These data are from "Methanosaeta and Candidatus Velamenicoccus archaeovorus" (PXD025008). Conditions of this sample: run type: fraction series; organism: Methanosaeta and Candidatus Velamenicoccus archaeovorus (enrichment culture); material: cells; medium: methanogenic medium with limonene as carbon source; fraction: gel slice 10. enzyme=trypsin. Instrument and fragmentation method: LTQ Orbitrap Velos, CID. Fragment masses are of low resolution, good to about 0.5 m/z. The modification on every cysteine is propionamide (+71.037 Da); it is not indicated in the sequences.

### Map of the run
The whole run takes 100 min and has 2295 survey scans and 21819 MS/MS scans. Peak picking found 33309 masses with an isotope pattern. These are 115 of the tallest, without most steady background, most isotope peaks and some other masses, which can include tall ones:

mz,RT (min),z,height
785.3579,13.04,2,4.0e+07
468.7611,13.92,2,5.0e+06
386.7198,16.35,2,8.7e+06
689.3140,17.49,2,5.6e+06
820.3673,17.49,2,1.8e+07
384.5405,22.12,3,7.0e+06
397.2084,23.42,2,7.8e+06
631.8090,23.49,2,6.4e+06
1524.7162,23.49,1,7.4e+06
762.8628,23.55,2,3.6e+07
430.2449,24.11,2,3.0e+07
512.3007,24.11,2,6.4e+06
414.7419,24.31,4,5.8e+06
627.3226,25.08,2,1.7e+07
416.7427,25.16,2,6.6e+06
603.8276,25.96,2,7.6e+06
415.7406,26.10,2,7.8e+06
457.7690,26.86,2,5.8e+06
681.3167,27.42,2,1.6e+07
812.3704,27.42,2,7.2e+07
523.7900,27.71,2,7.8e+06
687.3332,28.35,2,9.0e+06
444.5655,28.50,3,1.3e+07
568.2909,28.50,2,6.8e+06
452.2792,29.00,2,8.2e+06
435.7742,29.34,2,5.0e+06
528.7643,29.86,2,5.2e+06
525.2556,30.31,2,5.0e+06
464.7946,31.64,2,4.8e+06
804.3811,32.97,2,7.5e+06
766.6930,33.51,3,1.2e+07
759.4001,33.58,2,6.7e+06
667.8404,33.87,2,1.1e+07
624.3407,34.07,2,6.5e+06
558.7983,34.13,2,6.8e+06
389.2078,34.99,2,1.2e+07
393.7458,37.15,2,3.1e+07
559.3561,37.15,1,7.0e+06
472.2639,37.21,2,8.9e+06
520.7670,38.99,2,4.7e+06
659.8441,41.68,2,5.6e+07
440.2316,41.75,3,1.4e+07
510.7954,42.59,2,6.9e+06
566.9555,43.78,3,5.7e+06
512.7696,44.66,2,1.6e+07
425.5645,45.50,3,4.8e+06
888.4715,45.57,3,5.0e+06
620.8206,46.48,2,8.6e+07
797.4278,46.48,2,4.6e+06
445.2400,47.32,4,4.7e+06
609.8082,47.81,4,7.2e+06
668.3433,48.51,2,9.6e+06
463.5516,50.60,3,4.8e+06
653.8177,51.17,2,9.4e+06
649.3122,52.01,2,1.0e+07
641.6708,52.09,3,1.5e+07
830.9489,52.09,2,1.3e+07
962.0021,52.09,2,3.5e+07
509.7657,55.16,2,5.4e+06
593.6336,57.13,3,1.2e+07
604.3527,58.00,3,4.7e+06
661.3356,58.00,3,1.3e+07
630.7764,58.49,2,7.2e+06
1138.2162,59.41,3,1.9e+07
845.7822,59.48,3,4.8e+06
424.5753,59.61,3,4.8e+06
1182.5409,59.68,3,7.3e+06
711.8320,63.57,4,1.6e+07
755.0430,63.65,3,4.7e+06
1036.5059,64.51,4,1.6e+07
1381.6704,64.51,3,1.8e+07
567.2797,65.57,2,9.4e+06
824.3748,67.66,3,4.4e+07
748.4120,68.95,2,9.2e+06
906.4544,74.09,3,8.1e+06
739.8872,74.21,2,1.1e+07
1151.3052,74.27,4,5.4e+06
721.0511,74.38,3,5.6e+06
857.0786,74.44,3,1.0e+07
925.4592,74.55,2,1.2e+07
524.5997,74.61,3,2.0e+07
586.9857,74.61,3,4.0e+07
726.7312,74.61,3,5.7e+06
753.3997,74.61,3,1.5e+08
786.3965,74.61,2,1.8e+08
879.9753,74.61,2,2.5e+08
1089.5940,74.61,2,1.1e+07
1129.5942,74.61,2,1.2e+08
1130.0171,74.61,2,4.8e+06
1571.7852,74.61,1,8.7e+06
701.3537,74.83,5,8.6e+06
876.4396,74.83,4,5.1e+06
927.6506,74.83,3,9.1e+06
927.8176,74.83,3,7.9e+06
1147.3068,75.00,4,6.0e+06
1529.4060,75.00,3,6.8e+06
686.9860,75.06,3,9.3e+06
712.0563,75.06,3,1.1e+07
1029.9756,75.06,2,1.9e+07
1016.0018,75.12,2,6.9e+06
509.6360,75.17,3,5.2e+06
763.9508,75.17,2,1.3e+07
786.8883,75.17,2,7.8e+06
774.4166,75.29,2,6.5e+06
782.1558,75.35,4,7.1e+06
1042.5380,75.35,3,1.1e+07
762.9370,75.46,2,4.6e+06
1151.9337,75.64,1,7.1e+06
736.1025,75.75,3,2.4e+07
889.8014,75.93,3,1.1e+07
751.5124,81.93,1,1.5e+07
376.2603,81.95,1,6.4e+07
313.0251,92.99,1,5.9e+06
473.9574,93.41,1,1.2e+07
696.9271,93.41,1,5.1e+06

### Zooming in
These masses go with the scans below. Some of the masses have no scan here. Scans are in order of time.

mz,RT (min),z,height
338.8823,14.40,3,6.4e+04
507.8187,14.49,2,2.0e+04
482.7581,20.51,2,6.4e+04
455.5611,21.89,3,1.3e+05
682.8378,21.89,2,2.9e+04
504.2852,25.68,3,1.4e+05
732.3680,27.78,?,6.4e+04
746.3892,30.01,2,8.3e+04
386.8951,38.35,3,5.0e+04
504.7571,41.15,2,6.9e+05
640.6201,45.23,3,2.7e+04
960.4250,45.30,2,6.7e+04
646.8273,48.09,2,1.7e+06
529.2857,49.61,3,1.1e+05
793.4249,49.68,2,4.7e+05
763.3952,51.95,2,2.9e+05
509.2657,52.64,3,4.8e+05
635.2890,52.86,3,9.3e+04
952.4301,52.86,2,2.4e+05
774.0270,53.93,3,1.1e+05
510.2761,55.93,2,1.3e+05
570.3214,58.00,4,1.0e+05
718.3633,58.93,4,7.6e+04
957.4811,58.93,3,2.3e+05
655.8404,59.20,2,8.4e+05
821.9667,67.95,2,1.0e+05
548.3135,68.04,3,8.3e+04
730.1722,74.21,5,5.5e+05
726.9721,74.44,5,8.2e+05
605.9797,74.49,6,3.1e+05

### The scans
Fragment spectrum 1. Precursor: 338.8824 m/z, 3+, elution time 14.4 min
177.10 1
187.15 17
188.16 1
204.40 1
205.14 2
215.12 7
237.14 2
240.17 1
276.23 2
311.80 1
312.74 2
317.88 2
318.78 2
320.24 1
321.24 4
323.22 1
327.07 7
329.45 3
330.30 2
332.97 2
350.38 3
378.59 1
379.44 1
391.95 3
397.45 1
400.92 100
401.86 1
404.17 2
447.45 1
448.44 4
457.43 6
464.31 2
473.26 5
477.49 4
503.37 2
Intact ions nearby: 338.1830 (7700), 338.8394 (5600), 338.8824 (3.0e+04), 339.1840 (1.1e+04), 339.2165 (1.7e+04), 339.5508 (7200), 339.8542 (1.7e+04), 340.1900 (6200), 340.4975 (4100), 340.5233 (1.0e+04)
Ion assignments: {"350.38": "y6 2+", "400.92": "y7 2+ +T", "457.43": "y8 2+ +I", "215.12": "b2 +TI", "187.15": "a2"}
Candidate: TITPVVTRK 95%

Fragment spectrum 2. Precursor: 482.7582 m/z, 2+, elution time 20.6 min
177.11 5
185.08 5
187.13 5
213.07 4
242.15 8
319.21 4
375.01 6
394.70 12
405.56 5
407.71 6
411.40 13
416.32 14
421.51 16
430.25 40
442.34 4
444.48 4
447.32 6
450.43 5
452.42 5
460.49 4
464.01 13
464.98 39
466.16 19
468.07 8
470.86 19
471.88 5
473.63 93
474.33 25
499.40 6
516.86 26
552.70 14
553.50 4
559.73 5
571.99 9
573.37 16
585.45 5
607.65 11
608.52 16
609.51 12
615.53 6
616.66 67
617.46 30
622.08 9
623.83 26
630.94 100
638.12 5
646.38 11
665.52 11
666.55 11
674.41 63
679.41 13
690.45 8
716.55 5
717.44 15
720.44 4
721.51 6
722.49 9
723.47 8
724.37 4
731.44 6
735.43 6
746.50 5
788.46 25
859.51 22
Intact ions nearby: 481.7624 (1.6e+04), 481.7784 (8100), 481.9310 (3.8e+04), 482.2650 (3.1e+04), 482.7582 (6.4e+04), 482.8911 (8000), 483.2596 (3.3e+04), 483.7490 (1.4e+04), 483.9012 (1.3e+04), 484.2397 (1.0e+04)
Ion assignments: {"177.11": "y2 +AS", "319.21": "y4 +AA", "242.15": "b2 +IK", "499.40": "b4 +EQ", "646.38": "b5 +F", "717.44": "b6 +A", "788.46": "b7 +A", "859.51": "b8 +A", "430.25": "b8 2+", "473.63": "precursor-H2O 2+"}
Candidate: IKEQFAAAS 95%

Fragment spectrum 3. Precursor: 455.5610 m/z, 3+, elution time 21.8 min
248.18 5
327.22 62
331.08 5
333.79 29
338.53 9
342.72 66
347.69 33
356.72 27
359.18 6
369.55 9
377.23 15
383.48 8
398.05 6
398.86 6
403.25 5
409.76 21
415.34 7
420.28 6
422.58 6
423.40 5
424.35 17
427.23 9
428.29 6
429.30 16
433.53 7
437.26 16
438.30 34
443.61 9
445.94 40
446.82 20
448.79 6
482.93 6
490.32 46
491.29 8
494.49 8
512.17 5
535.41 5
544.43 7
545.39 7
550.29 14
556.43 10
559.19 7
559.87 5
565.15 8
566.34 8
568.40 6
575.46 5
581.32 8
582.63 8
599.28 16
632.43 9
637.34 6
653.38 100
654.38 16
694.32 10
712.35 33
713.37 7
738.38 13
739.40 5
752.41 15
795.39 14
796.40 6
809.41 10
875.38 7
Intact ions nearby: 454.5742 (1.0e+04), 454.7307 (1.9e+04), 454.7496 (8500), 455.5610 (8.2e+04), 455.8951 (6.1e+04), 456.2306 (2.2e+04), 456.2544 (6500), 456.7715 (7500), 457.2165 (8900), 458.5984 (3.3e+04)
Ion assignments: {"248.18": "y2 +TK", "377.23": "y3 +E", "490.32": "y4 +I", "653.38": "y5 +Y", "327.22": "y5 2+", "427.23": "y7 2+ +SI", "535.41": "y9 2+ +SE", "632.43": "y11 2+ +GH", "512.17": "b5", "599.28": "b6 +S", "712.35": "b7 +I", "356.72": "b7 2+", "875.38": "b8 +Y", "438.30": "b8 2+", "359.18": "y3-H2O", "694.32": "b7-H2O", "347.69": "b7-H2O 2+", "429.30": "b8-H2O 2+", "550.29": "b10-H2O 2+", "491.29": "y4 13C", "654.38": "y5 13C", "713.37": "b7 13C"}
Candidate: TGHSESIYIETK 99%

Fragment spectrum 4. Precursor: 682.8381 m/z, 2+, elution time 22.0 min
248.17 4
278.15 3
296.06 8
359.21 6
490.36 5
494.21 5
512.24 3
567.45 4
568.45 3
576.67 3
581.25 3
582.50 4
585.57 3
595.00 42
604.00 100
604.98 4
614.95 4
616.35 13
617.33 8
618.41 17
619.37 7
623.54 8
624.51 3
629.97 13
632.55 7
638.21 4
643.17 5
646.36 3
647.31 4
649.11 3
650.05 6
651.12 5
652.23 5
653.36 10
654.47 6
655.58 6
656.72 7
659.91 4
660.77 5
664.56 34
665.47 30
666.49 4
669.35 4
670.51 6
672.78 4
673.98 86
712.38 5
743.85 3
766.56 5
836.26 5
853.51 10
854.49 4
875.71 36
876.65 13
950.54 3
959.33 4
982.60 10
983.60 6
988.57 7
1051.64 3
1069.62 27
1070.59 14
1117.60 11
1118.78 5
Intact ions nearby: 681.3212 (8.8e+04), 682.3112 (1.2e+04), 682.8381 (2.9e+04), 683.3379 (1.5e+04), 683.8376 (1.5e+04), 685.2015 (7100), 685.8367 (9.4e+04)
The same neutral mass as scan 3, at another charge and at about the same time. The peaks in common include scan 3's b5, b7, y2, y4 and y5.
Ion assignments: {"248.17": "y2 +TK", "490.36": "y4 +IE", "653.36": "y5 +Y", "766.56": "y6 +I", "853.51": "y7 +S", "982.60": "y8 +E", "1069.62": "y9 +S", "604.00": "y10 2+ +H", "512.24": "b5", "712.38": "b7 +SI", "988.57": "b9 +YI", "1117.60": "b10 +E", "359.21": "y3-H2O", "1051.64": "y9-H2O", "595.00": "y10-H2O 2+", "623.54": "y11-H2O 2+", "278.15": "b3-H2O", "494.21": "b5-H2O", "581.25": "b6-H2O", "673.98": "precursor-H2O 2+", "654.47": "y5 13C", "854.49": "y7 13C", "983.60": "y8 13C", "1070.59": "y9 13C", "1118.78": "b10 13C"}
Candidate: TGHSESIYIETK 99%

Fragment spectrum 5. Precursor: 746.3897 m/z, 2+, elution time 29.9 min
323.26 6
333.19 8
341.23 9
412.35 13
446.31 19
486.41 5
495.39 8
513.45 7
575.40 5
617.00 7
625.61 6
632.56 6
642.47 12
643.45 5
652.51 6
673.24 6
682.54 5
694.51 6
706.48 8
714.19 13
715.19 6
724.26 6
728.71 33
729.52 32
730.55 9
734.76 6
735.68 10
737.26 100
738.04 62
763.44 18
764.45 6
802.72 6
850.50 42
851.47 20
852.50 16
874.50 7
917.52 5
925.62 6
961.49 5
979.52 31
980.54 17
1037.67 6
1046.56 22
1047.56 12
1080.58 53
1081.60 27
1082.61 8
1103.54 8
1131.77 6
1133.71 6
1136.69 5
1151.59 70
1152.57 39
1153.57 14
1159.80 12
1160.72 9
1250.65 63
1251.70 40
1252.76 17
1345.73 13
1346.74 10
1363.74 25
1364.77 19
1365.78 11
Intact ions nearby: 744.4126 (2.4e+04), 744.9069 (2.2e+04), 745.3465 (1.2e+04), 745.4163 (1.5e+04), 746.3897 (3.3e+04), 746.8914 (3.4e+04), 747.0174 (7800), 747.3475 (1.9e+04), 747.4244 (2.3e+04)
Ion assignments: {"333.19": "y3 +GEK", "446.31": "y4 +L", "575.40": "y5 +E", "706.48": "y6 +M", "763.44": "y7 +G", "850.50": "y8 +S", "979.52": "y9 +E", "1080.58": "y10 +T", "1151.59": "y11 +A", "1250.65": "y12 +V", "1363.74": "y13 +L", "682.54": "y13 2+", "341.23": "b3 +KLV", "412.35": "b4 +A", "513.45": "b5 +T", "642.47": "b6 +E", "917.52": "b9 +SGM", "1046.56": "b10 +E", "1159.80": "b11 +L", "1345.73": "b13 +GE", "961.49": "y9-H2O", "1133.71": "y11-H2O", "617.00": "y12-H2O 2+", "323.26": "b3-H2O", "495.39": "b5-H2O", "737.26": "precursor-H2O 2+", "643.45": "b6 13C", "764.45": "y7 13C", "851.47": "y8 13C", "980.54": "y9 13C", "1047.56": "b10 13C", "1081.60": "y10 13C", "1152.57": "y11 13C", "1160.72": "b11 13C", "1251.70": "y12 13C", "1364.77": "y13 13C"}
Candidate: KLVATESGMELGEK 99%

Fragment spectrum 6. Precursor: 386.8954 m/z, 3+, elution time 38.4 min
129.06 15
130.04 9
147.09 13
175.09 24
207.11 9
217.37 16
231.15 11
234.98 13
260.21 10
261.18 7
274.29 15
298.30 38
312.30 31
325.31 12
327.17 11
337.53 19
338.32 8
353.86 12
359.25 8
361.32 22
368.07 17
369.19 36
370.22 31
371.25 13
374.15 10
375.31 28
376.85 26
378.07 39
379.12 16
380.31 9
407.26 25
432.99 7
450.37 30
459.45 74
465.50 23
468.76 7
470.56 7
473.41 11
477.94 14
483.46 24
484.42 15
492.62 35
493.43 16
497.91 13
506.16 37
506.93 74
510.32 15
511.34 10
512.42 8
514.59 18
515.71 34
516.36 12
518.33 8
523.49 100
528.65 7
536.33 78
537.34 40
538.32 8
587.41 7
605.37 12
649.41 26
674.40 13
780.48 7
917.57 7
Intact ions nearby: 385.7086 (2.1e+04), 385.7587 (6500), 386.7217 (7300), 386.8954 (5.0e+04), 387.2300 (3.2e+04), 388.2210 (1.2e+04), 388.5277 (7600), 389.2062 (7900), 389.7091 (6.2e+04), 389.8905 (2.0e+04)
Ion assignments: {"147.09": "y1 +K", "260.21": "y2 +L", "407.26": "y3 +F", "536.33": "y4 +E", "649.41": "y5 +L", "325.31": "y5 2+", "780.48": "y6 +M", "917.57": "y7 +H", "459.45": "y7 2+", "523.49": "y8 2+ +K", "510.32": "b4", "312.30": "b5 2+ +L", "376.85": "b6 2+ +E", "506.93": "b8 2+ +FL", "129.06": "y1-H2O", "361.32": "b3-H2O", "605.37": "b5-H2O", "497.91": "b8-H2O 2+", "450.37": "b7 2+ or y7-H2O 2+"}
Candidate: LKHMLEFLK 99%

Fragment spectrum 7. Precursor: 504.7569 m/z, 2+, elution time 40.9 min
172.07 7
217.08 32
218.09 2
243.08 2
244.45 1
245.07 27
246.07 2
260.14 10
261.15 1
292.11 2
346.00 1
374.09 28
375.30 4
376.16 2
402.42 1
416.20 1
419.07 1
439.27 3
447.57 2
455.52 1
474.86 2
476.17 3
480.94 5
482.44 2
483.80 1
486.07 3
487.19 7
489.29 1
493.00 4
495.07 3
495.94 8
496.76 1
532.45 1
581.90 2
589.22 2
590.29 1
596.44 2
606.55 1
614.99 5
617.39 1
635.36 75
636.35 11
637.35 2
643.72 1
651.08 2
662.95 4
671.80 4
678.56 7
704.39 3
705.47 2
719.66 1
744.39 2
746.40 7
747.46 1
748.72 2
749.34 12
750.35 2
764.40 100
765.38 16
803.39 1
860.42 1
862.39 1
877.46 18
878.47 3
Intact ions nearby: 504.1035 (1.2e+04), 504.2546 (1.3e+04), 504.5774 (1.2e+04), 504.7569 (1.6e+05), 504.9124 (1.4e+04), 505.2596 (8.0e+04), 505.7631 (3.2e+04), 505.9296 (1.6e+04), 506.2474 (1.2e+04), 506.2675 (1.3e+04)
Ion assignments: {"260.14": "y2 +LK", "635.36": "y5 +PYD", "764.40": "y6 +E", "877.46": "y7 +L", "439.27": "y7 2+", "245.07": "b2 +ML", "374.09": "b3 +E", "749.34": "b6 +PYD", "746.40": "y6-H2O", "217.08": "a2", "495.94": "precursor-H2O 2+", "636.35": "y5 13C", "747.46": "y6-H2O 13C", "750.35": "b6 13C", "765.38": "y6 13C", "878.47": "y7 13C"}
Candidate: MLEPYDLK 99%

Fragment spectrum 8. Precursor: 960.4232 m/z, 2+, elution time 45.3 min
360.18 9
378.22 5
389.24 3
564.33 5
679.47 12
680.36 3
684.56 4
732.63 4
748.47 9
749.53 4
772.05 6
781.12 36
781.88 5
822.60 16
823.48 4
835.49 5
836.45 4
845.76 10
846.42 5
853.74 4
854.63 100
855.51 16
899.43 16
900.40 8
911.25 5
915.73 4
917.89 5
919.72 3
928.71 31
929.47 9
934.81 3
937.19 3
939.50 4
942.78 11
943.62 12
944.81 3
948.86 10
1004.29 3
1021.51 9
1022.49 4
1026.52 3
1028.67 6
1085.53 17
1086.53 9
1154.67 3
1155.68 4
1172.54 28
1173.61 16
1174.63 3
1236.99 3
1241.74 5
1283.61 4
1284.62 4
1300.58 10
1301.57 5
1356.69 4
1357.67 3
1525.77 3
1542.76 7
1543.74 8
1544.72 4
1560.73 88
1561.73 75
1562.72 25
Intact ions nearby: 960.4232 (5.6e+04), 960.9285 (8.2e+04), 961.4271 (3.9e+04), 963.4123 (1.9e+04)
Ion assignments: {"378.22": "y4", "564.33": "y5 +W", "679.47": "y6 +D", "899.43": "y8 +GY", "1085.53": "y10 +GE", "1172.54": "y11 +S", "1300.58": "y12 +Q", "1560.73": "y14 +PY", "781.12": "y14 2+", "854.63": "y15 2+ +M[Oxidation]", "360.18": "b3 +VLM[Oxidation]", "748.47": "b6 +PYQ", "835.49": "b7 +S", "1021.51": "b9 +GE", "1241.74": "b11 +GY", "1356.69": "b12 +D", "1154.67": "y11-H2O", "1283.61": "y12-NH3", "1543.74": "y14-NH3", "1525.77": "b13-NH3", "680.36": "y6 13C", "749.53": "b6 13C", "900.40": "y8 13C", "1022.49": "b9 13C", "1086.53": "y10 13C", "1173.61": "y11 13C", "1284.62": "y12-NH3 13C", "1301.57": "y12 13C", "1357.67": "b12 13C", "1544.72": "y14-NH3 13C", "1561.73": "y14 13C"}
Candidate: VLM[Oxidation]PYQSGEGYDWSSGK 99%

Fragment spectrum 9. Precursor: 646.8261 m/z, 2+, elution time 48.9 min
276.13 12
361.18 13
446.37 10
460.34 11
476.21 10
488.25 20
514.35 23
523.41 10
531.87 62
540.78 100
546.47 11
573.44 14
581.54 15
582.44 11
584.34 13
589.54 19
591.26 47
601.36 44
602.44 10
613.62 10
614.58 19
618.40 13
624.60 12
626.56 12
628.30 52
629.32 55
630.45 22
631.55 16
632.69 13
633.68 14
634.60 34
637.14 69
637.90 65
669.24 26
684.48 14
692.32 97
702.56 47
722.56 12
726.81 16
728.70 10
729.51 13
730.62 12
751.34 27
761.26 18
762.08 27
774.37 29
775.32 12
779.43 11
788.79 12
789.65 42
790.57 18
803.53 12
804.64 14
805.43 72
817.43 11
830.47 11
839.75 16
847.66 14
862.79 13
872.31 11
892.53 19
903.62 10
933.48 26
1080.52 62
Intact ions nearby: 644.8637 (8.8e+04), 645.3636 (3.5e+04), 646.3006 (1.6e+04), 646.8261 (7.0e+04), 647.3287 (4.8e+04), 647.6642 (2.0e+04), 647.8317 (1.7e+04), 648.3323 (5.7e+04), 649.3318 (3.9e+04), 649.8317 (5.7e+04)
Ion assignments: {"361.18": "y3 +EGR", "476.21": "y4 +D", "591.26": "y5 +D", "692.32": "y6 +T", "805.43": "y7 +L", "933.48": "y8 +Q", "1080.52": "y9 +F", "540.78": "y9 2+", "488.25": "b4", "601.36": "b5 +L", "702.56": "b6 +T", "817.43": "b7 +D", "584.34": "b5-NH3", "684.48": "b6-H2O", "460.34": "a4", "602.44": "b5 13C"}
Candidate: IVFQLTDDEGR 99%

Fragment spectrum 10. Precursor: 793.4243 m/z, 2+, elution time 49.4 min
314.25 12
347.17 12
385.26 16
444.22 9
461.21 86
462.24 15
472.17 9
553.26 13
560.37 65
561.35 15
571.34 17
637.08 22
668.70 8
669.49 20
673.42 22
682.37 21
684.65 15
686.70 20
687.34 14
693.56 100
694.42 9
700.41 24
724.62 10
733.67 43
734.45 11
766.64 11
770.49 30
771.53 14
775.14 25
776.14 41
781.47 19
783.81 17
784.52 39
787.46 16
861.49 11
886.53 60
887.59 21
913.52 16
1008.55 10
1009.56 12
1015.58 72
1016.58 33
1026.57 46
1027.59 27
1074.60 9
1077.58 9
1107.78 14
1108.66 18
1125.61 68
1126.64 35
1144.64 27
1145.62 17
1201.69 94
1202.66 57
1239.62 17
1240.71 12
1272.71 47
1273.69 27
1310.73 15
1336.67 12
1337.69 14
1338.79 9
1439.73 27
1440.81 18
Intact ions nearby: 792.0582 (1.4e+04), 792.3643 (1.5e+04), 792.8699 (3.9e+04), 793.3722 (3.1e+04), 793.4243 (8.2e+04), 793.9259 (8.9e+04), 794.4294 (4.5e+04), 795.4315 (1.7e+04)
Ion assignments: {"347.17": "y3 +AEK", "461.21": "y4 +N", "560.37": "y5 +V", "673.42": "y6 +I", "787.46": "y7 +N", "886.53": "y8 +V", "1015.58": "y9 +E", "1144.64": "y10 +E", "1201.69": "y11 +G", "1272.71": "y12 +A", "637.08": "y12 2+", "693.56": "y13 2+ +L", "314.25": "b3 +SLL", "385.26": "b4 +A", "571.34": "b6 +GE", "700.41": "b7 +E", "913.52": "b9 +VN", "1026.57": "b10 +I", "1125.61": "b11 +V", "1239.62": "b12 +N", "1310.73": "b13 +A", "1439.73": "b14 +E", "444.22": "y4-NH3", "770.49": "y7-NH3", "553.26": "b6-H2O", "682.37": "b7-H2O", "781.47": "b8-H2O", "1008.55": "b10-H2O", "1009.56": "b10-NH3", "1108.66": "b11-NH3", "784.52": "precursor-H2O 2+", "462.24": "y4 13C", "561.35": "y5 13C", "771.53": "y7-NH3 13C", "887.59": "y8 13C", "1016.58": "y9 13C", "1027.59": "b10 13C", "1126.64": "b11 13C", "1145.62": "y10 13C", "1202.66": "y11 13C", "1240.71": "b12 13C", "1273.69": "y12 13C", "1440.81": "b14 13C"}
Candidate: SLLAGEEVNIVNAEK 99%

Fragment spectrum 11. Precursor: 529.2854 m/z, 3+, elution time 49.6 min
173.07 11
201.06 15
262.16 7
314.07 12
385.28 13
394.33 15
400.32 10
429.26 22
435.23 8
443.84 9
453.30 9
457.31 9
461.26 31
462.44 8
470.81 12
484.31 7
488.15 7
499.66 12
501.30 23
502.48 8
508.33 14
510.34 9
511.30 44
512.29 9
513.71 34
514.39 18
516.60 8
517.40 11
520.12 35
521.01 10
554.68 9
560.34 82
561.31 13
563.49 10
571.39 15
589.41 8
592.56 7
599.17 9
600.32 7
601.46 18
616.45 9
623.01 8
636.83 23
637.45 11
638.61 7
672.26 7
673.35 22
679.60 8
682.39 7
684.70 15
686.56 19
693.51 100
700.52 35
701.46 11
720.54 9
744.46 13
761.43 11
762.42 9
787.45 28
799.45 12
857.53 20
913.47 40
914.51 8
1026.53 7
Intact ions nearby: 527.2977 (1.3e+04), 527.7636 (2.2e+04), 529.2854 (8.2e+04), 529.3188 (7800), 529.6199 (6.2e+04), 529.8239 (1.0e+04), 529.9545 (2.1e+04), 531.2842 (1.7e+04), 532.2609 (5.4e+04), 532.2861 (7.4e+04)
The same neutral mass as scan 10, in a different charge state and at about the same time. The peaks in common include that scan's b9, b10, y4, y5, y6, y7, y12 2+ and y13 2+.
Ion assignments: {"461.26": "y4", "560.34": "y5 +V", "673.35": "y6 +I", "787.45": "y7 +N", "394.33": "y7 2+", "443.84": "y8 2+ +V", "508.33": "y9 2+ +E", "601.46": "y11 2+ +GE", "636.83": "y12 2+ +A", "693.51": "y13 2+ +L", "201.06": "b2 +SL", "385.28": "b4 +LA", "571.39": "b6 +GE", "700.52": "b7 +E", "799.45": "b8 +V", "400.32": "b8 2+", "913.47": "b9 +N", "457.31": "b9 2+", "1026.53": "b10 +I", "513.71": "b10 2+", "563.49": "b11 2+ +V", "720.54": "b14 2+ +NAE", "592.56": "y11-H2O 2+", "682.39": "b7-H2O", "173.07": "a2", "462.44": "y4 13C", "561.31": "y5 13C", "701.46": "b7 13C", "914.51": "b9 13C"}
Candidate: SLLAGEEVNIVNAEK 99%

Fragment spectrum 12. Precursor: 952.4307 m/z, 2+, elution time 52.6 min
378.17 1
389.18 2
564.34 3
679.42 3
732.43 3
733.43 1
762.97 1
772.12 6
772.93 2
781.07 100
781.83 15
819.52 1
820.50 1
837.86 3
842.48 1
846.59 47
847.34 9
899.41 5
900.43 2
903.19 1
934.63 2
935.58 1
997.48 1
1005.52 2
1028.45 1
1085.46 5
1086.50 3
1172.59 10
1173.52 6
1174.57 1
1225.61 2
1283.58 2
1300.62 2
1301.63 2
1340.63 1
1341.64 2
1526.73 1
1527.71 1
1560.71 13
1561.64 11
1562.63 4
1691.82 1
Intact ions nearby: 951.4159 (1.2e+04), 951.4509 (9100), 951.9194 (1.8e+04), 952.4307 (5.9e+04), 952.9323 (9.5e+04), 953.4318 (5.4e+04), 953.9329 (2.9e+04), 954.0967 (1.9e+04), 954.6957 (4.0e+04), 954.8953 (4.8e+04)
Compared with scan 8, this peptide measures about 15.98 Da lighter. Shared peaks include scan 8's y5, y6, y8, y10, y11, y12, y14 and y14 2+. Moved by the same mass, divided by the ion's charge: that scan's b6 to 732.43, b9 to 1005.52, b11 to 1225.61, b12 to 1340.63, y15 2+ to 846.59.
Ion assignments: {"564.34": "y5", "679.42": "y6 +D", "899.41": "y8 +GY", "1085.46": "y10 +GE", "1172.59": "y11 +S", "1300.62": "y12 +Q", "1560.71": "y14 +PY", "781.07": "y14 2+", "846.59": "y15 2+ +M", "732.43": "b6", "1005.52": "b9 +SGE", "1225.61": "b11 +GY", "1340.63": "b12 +D", "1526.73": "b13 +W", "772.12": "y14-H2O 2+", "733.43": "b6 13C", "900.43": "y8 13C", "1086.50": "y10 13C", "1173.52": "y11 13C", "1301.63": "y12 13C", "1341.64": "b12 13C", "1527.71": "b13 13C", "1561.64": "y14 13C"}
Candidate: VLMPYQSGEGYDWSSGK 99%

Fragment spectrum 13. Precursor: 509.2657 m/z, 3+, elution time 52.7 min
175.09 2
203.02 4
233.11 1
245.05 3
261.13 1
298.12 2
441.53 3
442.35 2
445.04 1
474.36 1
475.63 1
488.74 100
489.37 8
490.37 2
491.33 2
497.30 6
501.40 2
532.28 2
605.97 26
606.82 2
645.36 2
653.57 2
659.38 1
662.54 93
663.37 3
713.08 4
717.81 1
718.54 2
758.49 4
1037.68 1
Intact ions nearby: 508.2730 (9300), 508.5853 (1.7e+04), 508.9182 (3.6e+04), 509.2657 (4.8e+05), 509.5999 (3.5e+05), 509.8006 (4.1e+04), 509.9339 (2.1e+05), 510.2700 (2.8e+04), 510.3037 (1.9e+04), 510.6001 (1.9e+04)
Ion assignments: {"489.37": "y5", "245.05": "y5 2+", "645.36": "y7 +GV", "605.97": "y11 2+", "662.54": "y12 2+ +I", "713.08": "y13 2+ +T", "203.02": "b2 +TT", "441.53": "b7 2+", "1037.68": "b9 +GV", "298.12": "b3-H2O", "490.37": "y5 13C"}
Candidate: TTIFRFDGVPMGGK 99%

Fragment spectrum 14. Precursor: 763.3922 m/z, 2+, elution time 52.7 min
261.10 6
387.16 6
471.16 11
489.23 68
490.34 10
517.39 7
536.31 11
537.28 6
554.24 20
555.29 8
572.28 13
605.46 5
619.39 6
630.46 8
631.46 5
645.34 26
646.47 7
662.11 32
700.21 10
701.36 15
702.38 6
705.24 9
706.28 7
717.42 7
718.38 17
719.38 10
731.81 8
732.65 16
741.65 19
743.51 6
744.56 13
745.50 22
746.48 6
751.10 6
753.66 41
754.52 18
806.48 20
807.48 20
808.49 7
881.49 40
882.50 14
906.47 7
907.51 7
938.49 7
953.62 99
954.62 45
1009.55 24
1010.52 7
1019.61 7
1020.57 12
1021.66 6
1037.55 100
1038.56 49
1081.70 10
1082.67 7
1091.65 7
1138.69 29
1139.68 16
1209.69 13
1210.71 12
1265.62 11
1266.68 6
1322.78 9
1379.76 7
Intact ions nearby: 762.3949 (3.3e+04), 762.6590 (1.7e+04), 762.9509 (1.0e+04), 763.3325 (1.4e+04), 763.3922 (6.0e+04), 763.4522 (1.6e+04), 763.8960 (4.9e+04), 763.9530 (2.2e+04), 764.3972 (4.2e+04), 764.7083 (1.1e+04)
Same neutral mass as scan 13, in a different charge state and at about the same time. Shared peaks include that scan's b9, y5 and y7.
Ion assignments: {"261.10": "y3 +GGK", "489.23": "y5 +PM", "645.34": "y7 +GV", "907.51": "y9 +FD", "619.39": "b5", "881.49": "b7 +FD", "938.49": "b8 +G", "1037.55": "b9 +V", "1265.62": "b11 +PM", "1322.78": "b12 +G", "1379.76": "b13 +G", "471.16": "y5-H2O", "1019.61": "b9-H2O", "1020.57": "b9-NH3", "1009.55": "a9", "662.11": "b12 2+ or y12 2+", "490.34": "y5 13C", "646.47": "y7 13C", "882.50": "b7 13C", "1021.66": "b9-NH3 13C", "1038.56": "b9 13C", "1266.68": "b11 13C"}
Candidate: TTIFRFDGVPMGGK 99%

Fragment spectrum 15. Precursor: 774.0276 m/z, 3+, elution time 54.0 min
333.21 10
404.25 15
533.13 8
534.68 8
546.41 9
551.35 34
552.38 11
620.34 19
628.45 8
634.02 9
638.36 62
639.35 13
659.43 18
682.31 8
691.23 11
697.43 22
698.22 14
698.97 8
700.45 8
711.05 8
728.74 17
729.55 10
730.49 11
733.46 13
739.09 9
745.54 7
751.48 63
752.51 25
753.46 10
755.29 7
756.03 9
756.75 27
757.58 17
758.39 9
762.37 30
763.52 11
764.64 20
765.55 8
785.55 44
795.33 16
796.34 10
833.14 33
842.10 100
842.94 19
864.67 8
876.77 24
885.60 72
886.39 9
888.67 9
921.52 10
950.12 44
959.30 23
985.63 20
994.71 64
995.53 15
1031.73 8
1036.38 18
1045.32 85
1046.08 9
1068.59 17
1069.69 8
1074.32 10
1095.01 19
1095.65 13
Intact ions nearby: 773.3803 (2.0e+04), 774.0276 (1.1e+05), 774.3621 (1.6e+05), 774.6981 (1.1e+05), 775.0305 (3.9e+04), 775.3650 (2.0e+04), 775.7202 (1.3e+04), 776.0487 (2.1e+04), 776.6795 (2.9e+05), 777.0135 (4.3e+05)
Ion assignments: {"333.21": "y3 +TGR", "404.25": "y4 +A", "551.35": "y5 +F", "638.36": "y6 +S", "751.48": "y7 +I", "864.67": "y8 +I", "921.52": "y9 +G", "682.31": "b6", "795.33": "b7 +I", "1068.59": "b10 +SGE", "534.68": "b10 2+", "700.45": "b13 2+ +SED", "785.55": "b15 2+ +GI", "842.10": "b16 2+ +I", "885.60": "b17 2+ +S", "959.30": "b18 2+ +F", "994.71": "b19 2+ +A", "1045.32": "b20 2+ +T", "620.34": "y6-H2O", "733.46": "y7-H2O", "711.05": "y14-H2O 2+", "833.14": "b16-H2O 2+", "950.12": "b18-H2O 2+", "985.63": "b19-H2O 2+", "552.38": "y5 13C", "639.35": "y6 13C", "752.51": "y7 13C", "796.34": "b7 13C", "1069.69": "b10 13C"}
Candidate: HAQESEISGESEDGIISFATGR 99%

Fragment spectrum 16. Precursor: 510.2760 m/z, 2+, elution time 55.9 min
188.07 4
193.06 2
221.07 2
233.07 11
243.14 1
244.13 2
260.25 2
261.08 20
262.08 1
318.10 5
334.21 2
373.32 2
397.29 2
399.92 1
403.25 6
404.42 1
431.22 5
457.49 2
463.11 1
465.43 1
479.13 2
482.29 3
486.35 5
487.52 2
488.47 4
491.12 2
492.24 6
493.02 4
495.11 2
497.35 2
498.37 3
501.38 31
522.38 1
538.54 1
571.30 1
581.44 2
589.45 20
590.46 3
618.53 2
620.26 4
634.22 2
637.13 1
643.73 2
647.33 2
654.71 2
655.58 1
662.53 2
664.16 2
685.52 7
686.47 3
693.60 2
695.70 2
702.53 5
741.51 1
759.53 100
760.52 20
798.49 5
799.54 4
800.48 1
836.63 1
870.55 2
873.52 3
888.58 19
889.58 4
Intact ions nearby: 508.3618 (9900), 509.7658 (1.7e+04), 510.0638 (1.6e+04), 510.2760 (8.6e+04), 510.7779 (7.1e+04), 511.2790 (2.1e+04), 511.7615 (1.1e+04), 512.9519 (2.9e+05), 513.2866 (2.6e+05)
Ion assignments: {"373.32": "y3 +ILK", "488.47": "y4 +D", "589.45": "y5 +T", "702.53": "y6 +L", "759.53": "y7 +G", "888.58": "y8 +E", "261.08": "b2 +ME", "318.10": "b3 +G", "431.22": "b4 +L", "647.33": "b6 +TD", "873.52": "b8 +IL", "685.52": "y6-NH3", "233.07": "a2", "403.25": "a4", "501.38": "precursor-H2O 2+", "590.46": "y5 13C", "686.47": "y6-NH3 13C", "889.58": "y8 13C"}
Candidate: MEGLTDILK 99%

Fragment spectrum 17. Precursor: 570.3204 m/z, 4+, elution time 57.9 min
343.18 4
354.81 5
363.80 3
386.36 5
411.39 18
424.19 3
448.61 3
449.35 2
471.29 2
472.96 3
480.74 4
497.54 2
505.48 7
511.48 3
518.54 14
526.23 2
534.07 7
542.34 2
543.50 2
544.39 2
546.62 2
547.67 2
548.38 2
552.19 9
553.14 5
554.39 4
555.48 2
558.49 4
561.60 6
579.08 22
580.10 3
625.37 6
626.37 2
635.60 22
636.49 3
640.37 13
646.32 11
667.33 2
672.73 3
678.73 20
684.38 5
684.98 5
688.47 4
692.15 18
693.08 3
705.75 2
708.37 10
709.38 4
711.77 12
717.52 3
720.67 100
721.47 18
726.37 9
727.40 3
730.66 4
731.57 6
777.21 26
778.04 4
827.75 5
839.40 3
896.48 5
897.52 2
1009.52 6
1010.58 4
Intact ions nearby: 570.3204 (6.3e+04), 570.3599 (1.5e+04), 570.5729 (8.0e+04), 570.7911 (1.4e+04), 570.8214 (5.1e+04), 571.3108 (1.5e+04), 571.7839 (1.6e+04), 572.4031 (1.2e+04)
Ion assignments: {"579.08": "y10 2+", "635.60": "y11 2+ +L", "692.15": "y12 2+ +L", "720.67": "y13 2+ +G", "777.21": "y14 2+ +L", "518.54": "y14 3+", "827.75": "y15 2+ +T", "552.19": "y15 3+", "646.32": "y18 3+ +PNA", "343.18": "b4", "625.37": "b7 +PNA", "726.37": "b8 +T", "839.40": "b9 +L", "896.48": "b10 +G", "1009.52": "b11 +L", "708.37": "b8-H2O", "626.37": "b7 13C", "727.40": "b8 13C", "897.52": "b10 13C", "1010.58": "b11 13C"}
Candidate: AGVDPNATLGLLPDAEIDKLKK 99%

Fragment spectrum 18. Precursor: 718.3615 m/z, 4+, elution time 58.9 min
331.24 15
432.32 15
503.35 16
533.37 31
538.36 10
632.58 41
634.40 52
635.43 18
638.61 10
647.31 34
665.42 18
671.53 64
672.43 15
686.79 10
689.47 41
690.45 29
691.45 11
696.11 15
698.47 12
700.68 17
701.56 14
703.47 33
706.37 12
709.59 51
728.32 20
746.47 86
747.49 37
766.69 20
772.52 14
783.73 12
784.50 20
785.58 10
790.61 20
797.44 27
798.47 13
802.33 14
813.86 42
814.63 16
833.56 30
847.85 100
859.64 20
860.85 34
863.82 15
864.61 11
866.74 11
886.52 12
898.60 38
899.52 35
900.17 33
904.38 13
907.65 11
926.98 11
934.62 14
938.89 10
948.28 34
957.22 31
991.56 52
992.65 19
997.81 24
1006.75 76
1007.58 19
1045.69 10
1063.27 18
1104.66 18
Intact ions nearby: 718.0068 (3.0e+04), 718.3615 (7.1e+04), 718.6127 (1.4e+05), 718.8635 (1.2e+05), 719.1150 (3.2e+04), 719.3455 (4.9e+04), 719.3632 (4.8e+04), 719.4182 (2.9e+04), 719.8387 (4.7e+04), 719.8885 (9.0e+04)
Ion assignments: {"331.24": "y3 +GVR", "432.32": "y4 +T", "503.35": "y5 +A", "632.58": "y6 +E", "689.47": "y7 +G", "746.47": "y8 +G", "859.64": "y9 +L", "703.47": "b6", "802.33": "b7 +V", "907.65": "b17 2+", "957.22": "b18 2+ +V", "1006.75": "b19 2+ +V", "1063.27": "b20 2+ +L", "538.36": "b5-H2O", "898.60": "b8-H2O or b17-H2O 2+", "747.49": "y8 13C"}
Candidate: ELNAQFVNVESEHSAASVVLGGEATGVR 99%

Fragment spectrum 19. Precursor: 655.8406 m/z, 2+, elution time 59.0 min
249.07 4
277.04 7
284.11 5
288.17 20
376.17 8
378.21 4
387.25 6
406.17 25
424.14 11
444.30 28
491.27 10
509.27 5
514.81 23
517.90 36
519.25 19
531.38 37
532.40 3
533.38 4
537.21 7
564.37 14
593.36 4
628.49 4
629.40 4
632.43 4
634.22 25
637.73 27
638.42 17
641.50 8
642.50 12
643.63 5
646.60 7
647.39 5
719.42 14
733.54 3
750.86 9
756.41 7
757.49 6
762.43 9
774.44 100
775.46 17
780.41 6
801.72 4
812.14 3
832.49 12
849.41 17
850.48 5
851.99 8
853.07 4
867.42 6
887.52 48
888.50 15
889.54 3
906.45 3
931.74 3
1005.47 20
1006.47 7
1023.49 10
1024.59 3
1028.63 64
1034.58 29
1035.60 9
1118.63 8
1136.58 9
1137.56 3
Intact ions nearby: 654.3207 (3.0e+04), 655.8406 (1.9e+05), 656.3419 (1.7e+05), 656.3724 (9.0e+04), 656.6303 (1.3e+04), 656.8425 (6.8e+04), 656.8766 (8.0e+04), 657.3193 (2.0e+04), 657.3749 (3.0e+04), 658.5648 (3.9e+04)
Ion assignments: {"288.17": "y2 +IR", "387.25": "y3 +V", "444.30": "y4 +G", "531.38": "y5 +S", "774.44": "y7 +DQ", "887.52": "y8 +L", "1034.58": "y9 +F", "517.90": "y9 2+", "277.04": "b2 +EF", "424.14": "b3 +F", "537.21": "b4 +L", "780.41": "b6 +DQ", "867.42": "b7 +S", "1023.49": "b9 +GV", "1136.58": "b10 +I", "756.41": "y7-H2O", "406.17": "b3-H2O", "519.25": "b4-H2O", "634.22": "b5-H2O", "762.43": "b6-H2O", "849.41": "b7-H2O", "906.45": "b8-H2O", "1005.47": "b9-H2O", "1118.63": "b10-H2O", "249.07": "a2", "509.27": "a4", "532.40": "y5 13C", "775.46": "y7 13C", "888.50": "y8 13C", "1024.59": "b9 13C", "1035.60": "y9 13C", "1137.56": "b10 13C"}
Candidate: EFFLDQSGVIR 99%

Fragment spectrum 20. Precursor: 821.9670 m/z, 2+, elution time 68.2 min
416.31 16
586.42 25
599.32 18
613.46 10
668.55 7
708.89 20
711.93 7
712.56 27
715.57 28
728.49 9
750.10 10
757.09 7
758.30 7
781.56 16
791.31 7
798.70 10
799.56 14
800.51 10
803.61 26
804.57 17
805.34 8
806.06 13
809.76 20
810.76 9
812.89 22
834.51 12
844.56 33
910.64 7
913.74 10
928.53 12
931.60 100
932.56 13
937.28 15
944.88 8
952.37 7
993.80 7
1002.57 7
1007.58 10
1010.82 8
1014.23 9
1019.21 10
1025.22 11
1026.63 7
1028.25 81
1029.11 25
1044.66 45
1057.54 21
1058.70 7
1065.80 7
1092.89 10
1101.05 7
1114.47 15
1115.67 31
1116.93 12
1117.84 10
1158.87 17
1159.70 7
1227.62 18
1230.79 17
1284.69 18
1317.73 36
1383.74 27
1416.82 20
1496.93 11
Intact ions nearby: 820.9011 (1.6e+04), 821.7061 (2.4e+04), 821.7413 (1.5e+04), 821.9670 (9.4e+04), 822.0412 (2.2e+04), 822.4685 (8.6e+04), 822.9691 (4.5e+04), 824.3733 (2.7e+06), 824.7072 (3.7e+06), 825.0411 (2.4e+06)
Ion assignments: {"416.31": "y4", "586.42": "y6 +GL", "715.57": "y7 +E", "844.56": "y8 +E", "931.60": "y9 +S", "1044.66": "y10 +L", "1115.67": "y11 +A", "1230.79": "y12 +D", "1317.73": "y13 +S", "1416.82": "y14 +V", "708.89": "y14 2+", "599.32": "b6", "712.56": "b7 +L", "799.56": "b8 +S", "928.53": "b9 +E", "1057.54": "b10 +E", "1114.47": "b11 +G", "1227.62": "b12 +L", "1284.69": "b13 +G", "1383.74": "b14 +V", "1496.93": "b15 +L", "1026.63": "y10-H2O", "781.56": "b8-H2O", "910.64": "b9-H2O", "812.89": "precursor-H2O 2+", "932.56": "y9 13C", "1058.70": "b10 13C"}
Candidate: ILVSDALSEEGLGVLK 99%

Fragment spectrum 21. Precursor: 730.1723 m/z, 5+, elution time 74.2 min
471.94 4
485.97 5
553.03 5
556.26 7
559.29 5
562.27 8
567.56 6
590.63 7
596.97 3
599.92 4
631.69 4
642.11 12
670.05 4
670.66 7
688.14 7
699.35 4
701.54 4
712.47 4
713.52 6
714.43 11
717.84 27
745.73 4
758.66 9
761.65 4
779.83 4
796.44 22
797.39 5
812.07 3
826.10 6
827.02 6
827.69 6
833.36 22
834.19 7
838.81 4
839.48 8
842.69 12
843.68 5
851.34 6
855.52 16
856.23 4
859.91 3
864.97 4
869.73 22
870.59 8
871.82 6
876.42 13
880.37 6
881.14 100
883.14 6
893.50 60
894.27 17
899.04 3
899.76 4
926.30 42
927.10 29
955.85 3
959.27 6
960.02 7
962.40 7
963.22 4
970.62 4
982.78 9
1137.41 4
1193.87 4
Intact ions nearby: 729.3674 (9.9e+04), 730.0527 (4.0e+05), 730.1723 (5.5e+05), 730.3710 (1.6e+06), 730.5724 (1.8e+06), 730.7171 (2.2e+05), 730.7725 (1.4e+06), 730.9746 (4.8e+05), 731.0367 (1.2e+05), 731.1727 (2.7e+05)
Ion assignments: {"869.73": "y14 2+", "982.78": "y16 2+ +IL", "758.66": "y19 3+ +ATH", "796.44": "y20 3+ +L", "893.50": "y22 3+ +YQ", "970.62": "b9", "842.69": "b15 2+", "562.27": "b15 3+", "899.04": "b16 2+ +I", "926.30": "y7 or y15 2+"}
Candidate: KTLGKEDVVYQLATHILSEEVTHEEM[Oxidation]FENLK 99%

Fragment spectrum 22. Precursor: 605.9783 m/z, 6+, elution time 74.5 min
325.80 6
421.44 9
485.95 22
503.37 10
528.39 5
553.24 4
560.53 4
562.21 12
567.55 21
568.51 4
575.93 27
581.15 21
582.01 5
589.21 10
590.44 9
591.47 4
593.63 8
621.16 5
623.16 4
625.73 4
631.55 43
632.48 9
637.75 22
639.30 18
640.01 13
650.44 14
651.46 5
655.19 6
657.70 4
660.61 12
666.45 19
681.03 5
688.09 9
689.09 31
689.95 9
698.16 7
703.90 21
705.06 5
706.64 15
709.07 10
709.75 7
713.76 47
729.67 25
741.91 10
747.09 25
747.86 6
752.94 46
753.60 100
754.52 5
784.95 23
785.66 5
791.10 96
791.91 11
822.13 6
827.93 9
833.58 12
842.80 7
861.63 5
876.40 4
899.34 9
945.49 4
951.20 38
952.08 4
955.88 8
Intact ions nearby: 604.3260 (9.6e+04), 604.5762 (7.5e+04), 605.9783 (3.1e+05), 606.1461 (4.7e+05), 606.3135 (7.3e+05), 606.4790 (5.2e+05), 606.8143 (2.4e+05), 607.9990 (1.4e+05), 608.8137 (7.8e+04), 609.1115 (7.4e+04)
Against scan 21, this peptide measures about 16.00 Da lighter. Recurring here: that scan's b15 3+ and b16 2+. Moved by the same mass, divided by the ion's charge: scan 21's y20 3+ to 791.10.
Ion assignments: {"503.37": "y4", "650.44": "y5 +F", "325.80": "y5 2+", "689.09": "y11 2+", "729.67": "y18 3+", "791.10": "y20 3+ +LA", "528.39": "b5", "485.95": "b9 2+", "567.55": "b10 2+ +Y", "631.55": "b11 2+ +Q", "688.09": "b12 2+ +L", "562.21": "b15 3+ +ATH", "899.34": "b16 2+ +I", "951.20": "b25 3+", "639.30": "b6-H2O or y10 2+", "833.58": "b15-H2O 2+ or y21 3+", "651.46": "y5 13C"}
Candidate: KTLGKEDVVYQLATHILSEEVTHEEMFENLK 99%

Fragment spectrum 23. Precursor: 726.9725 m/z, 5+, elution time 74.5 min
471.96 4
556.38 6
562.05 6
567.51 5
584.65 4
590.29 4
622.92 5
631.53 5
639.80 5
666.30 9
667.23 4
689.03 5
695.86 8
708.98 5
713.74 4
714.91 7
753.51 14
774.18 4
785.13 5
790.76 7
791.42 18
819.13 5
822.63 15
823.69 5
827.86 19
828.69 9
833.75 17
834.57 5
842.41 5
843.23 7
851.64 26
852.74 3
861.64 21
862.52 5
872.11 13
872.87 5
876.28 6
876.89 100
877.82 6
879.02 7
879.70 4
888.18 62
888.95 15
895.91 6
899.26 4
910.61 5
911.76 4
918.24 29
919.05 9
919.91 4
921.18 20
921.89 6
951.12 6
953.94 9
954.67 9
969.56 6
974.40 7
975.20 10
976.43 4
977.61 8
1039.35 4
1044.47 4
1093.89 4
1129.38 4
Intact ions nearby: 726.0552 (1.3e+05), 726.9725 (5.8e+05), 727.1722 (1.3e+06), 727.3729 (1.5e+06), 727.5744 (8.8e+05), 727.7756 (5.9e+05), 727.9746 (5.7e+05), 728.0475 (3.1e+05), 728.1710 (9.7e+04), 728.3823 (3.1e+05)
Ion assignments: {"1039.35": "y8", "861.64": "y14 2+", "918.24": "y15 2+ +L", "695.86": "y17 3+ +HI", "888.18": "y22 3+", "921.18": "y23 3+ +V", "953.94": "y24 3+ +V", "753.51": "y12 2+ or y19 3+", "833.75": "y21 3+ or b15-H2O 2+"}
Candidate: KTLGKEDVVYQLATHILSEEVTHEEMFENLK 99%

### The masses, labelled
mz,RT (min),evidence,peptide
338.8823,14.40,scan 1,TITPVVTRK
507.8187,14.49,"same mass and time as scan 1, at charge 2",TITPVVTRK
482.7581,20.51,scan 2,IKEQFAAAS
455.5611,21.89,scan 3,TGHSESIYIETK
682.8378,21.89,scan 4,TGHSESIYIETK
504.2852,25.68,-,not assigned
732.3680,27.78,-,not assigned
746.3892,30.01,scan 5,KLVATESGMELGEK
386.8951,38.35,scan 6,LKHMLEFLK
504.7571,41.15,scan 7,MLEPYDLK
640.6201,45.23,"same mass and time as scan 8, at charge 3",VLM[Oxidation]PYQSGEGYDWSSGK
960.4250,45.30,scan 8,VLM[Oxidation]PYQSGEGYDWSSGK
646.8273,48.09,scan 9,IVFQLTDDEGR
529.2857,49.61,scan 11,SLLAGEEVNIVNAEK
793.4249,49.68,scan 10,SLLAGEEVNIVNAEK
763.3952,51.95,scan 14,TTIFRFDGVPMGGK
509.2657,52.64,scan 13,TTIFRFDGVPMGGK
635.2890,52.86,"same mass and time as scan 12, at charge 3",VLMPYQSGEGYDWSSGK
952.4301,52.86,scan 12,VLMPYQSGEGYDWSSGK
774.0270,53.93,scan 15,HAQESEISGESEDGIISFATGR
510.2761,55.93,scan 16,MEGLTDILK
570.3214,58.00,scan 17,AGVDPNATLGLLPDAEIDKLKK
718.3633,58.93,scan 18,ELNAQFVNVESEHSAASVVLGGEATGVR
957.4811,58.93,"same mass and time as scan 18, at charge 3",ELNAQFVNVESEHSAASVVLGGEATGVR
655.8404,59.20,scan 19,EFFLDQSGVIR
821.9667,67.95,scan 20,ILVSDALSEEGLGVLK
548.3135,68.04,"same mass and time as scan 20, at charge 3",ILVSDALSEEGLGVLK
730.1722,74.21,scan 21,KTLGKEDVVYQLATHILSEEVTHEEM[Oxidation]FENLK
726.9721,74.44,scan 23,KTLGKEDVVYQLATHILSEEVTHEEMFENLK
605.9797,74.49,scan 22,KTLGKEDVVYQLATHILSEEVTHEEMFENLK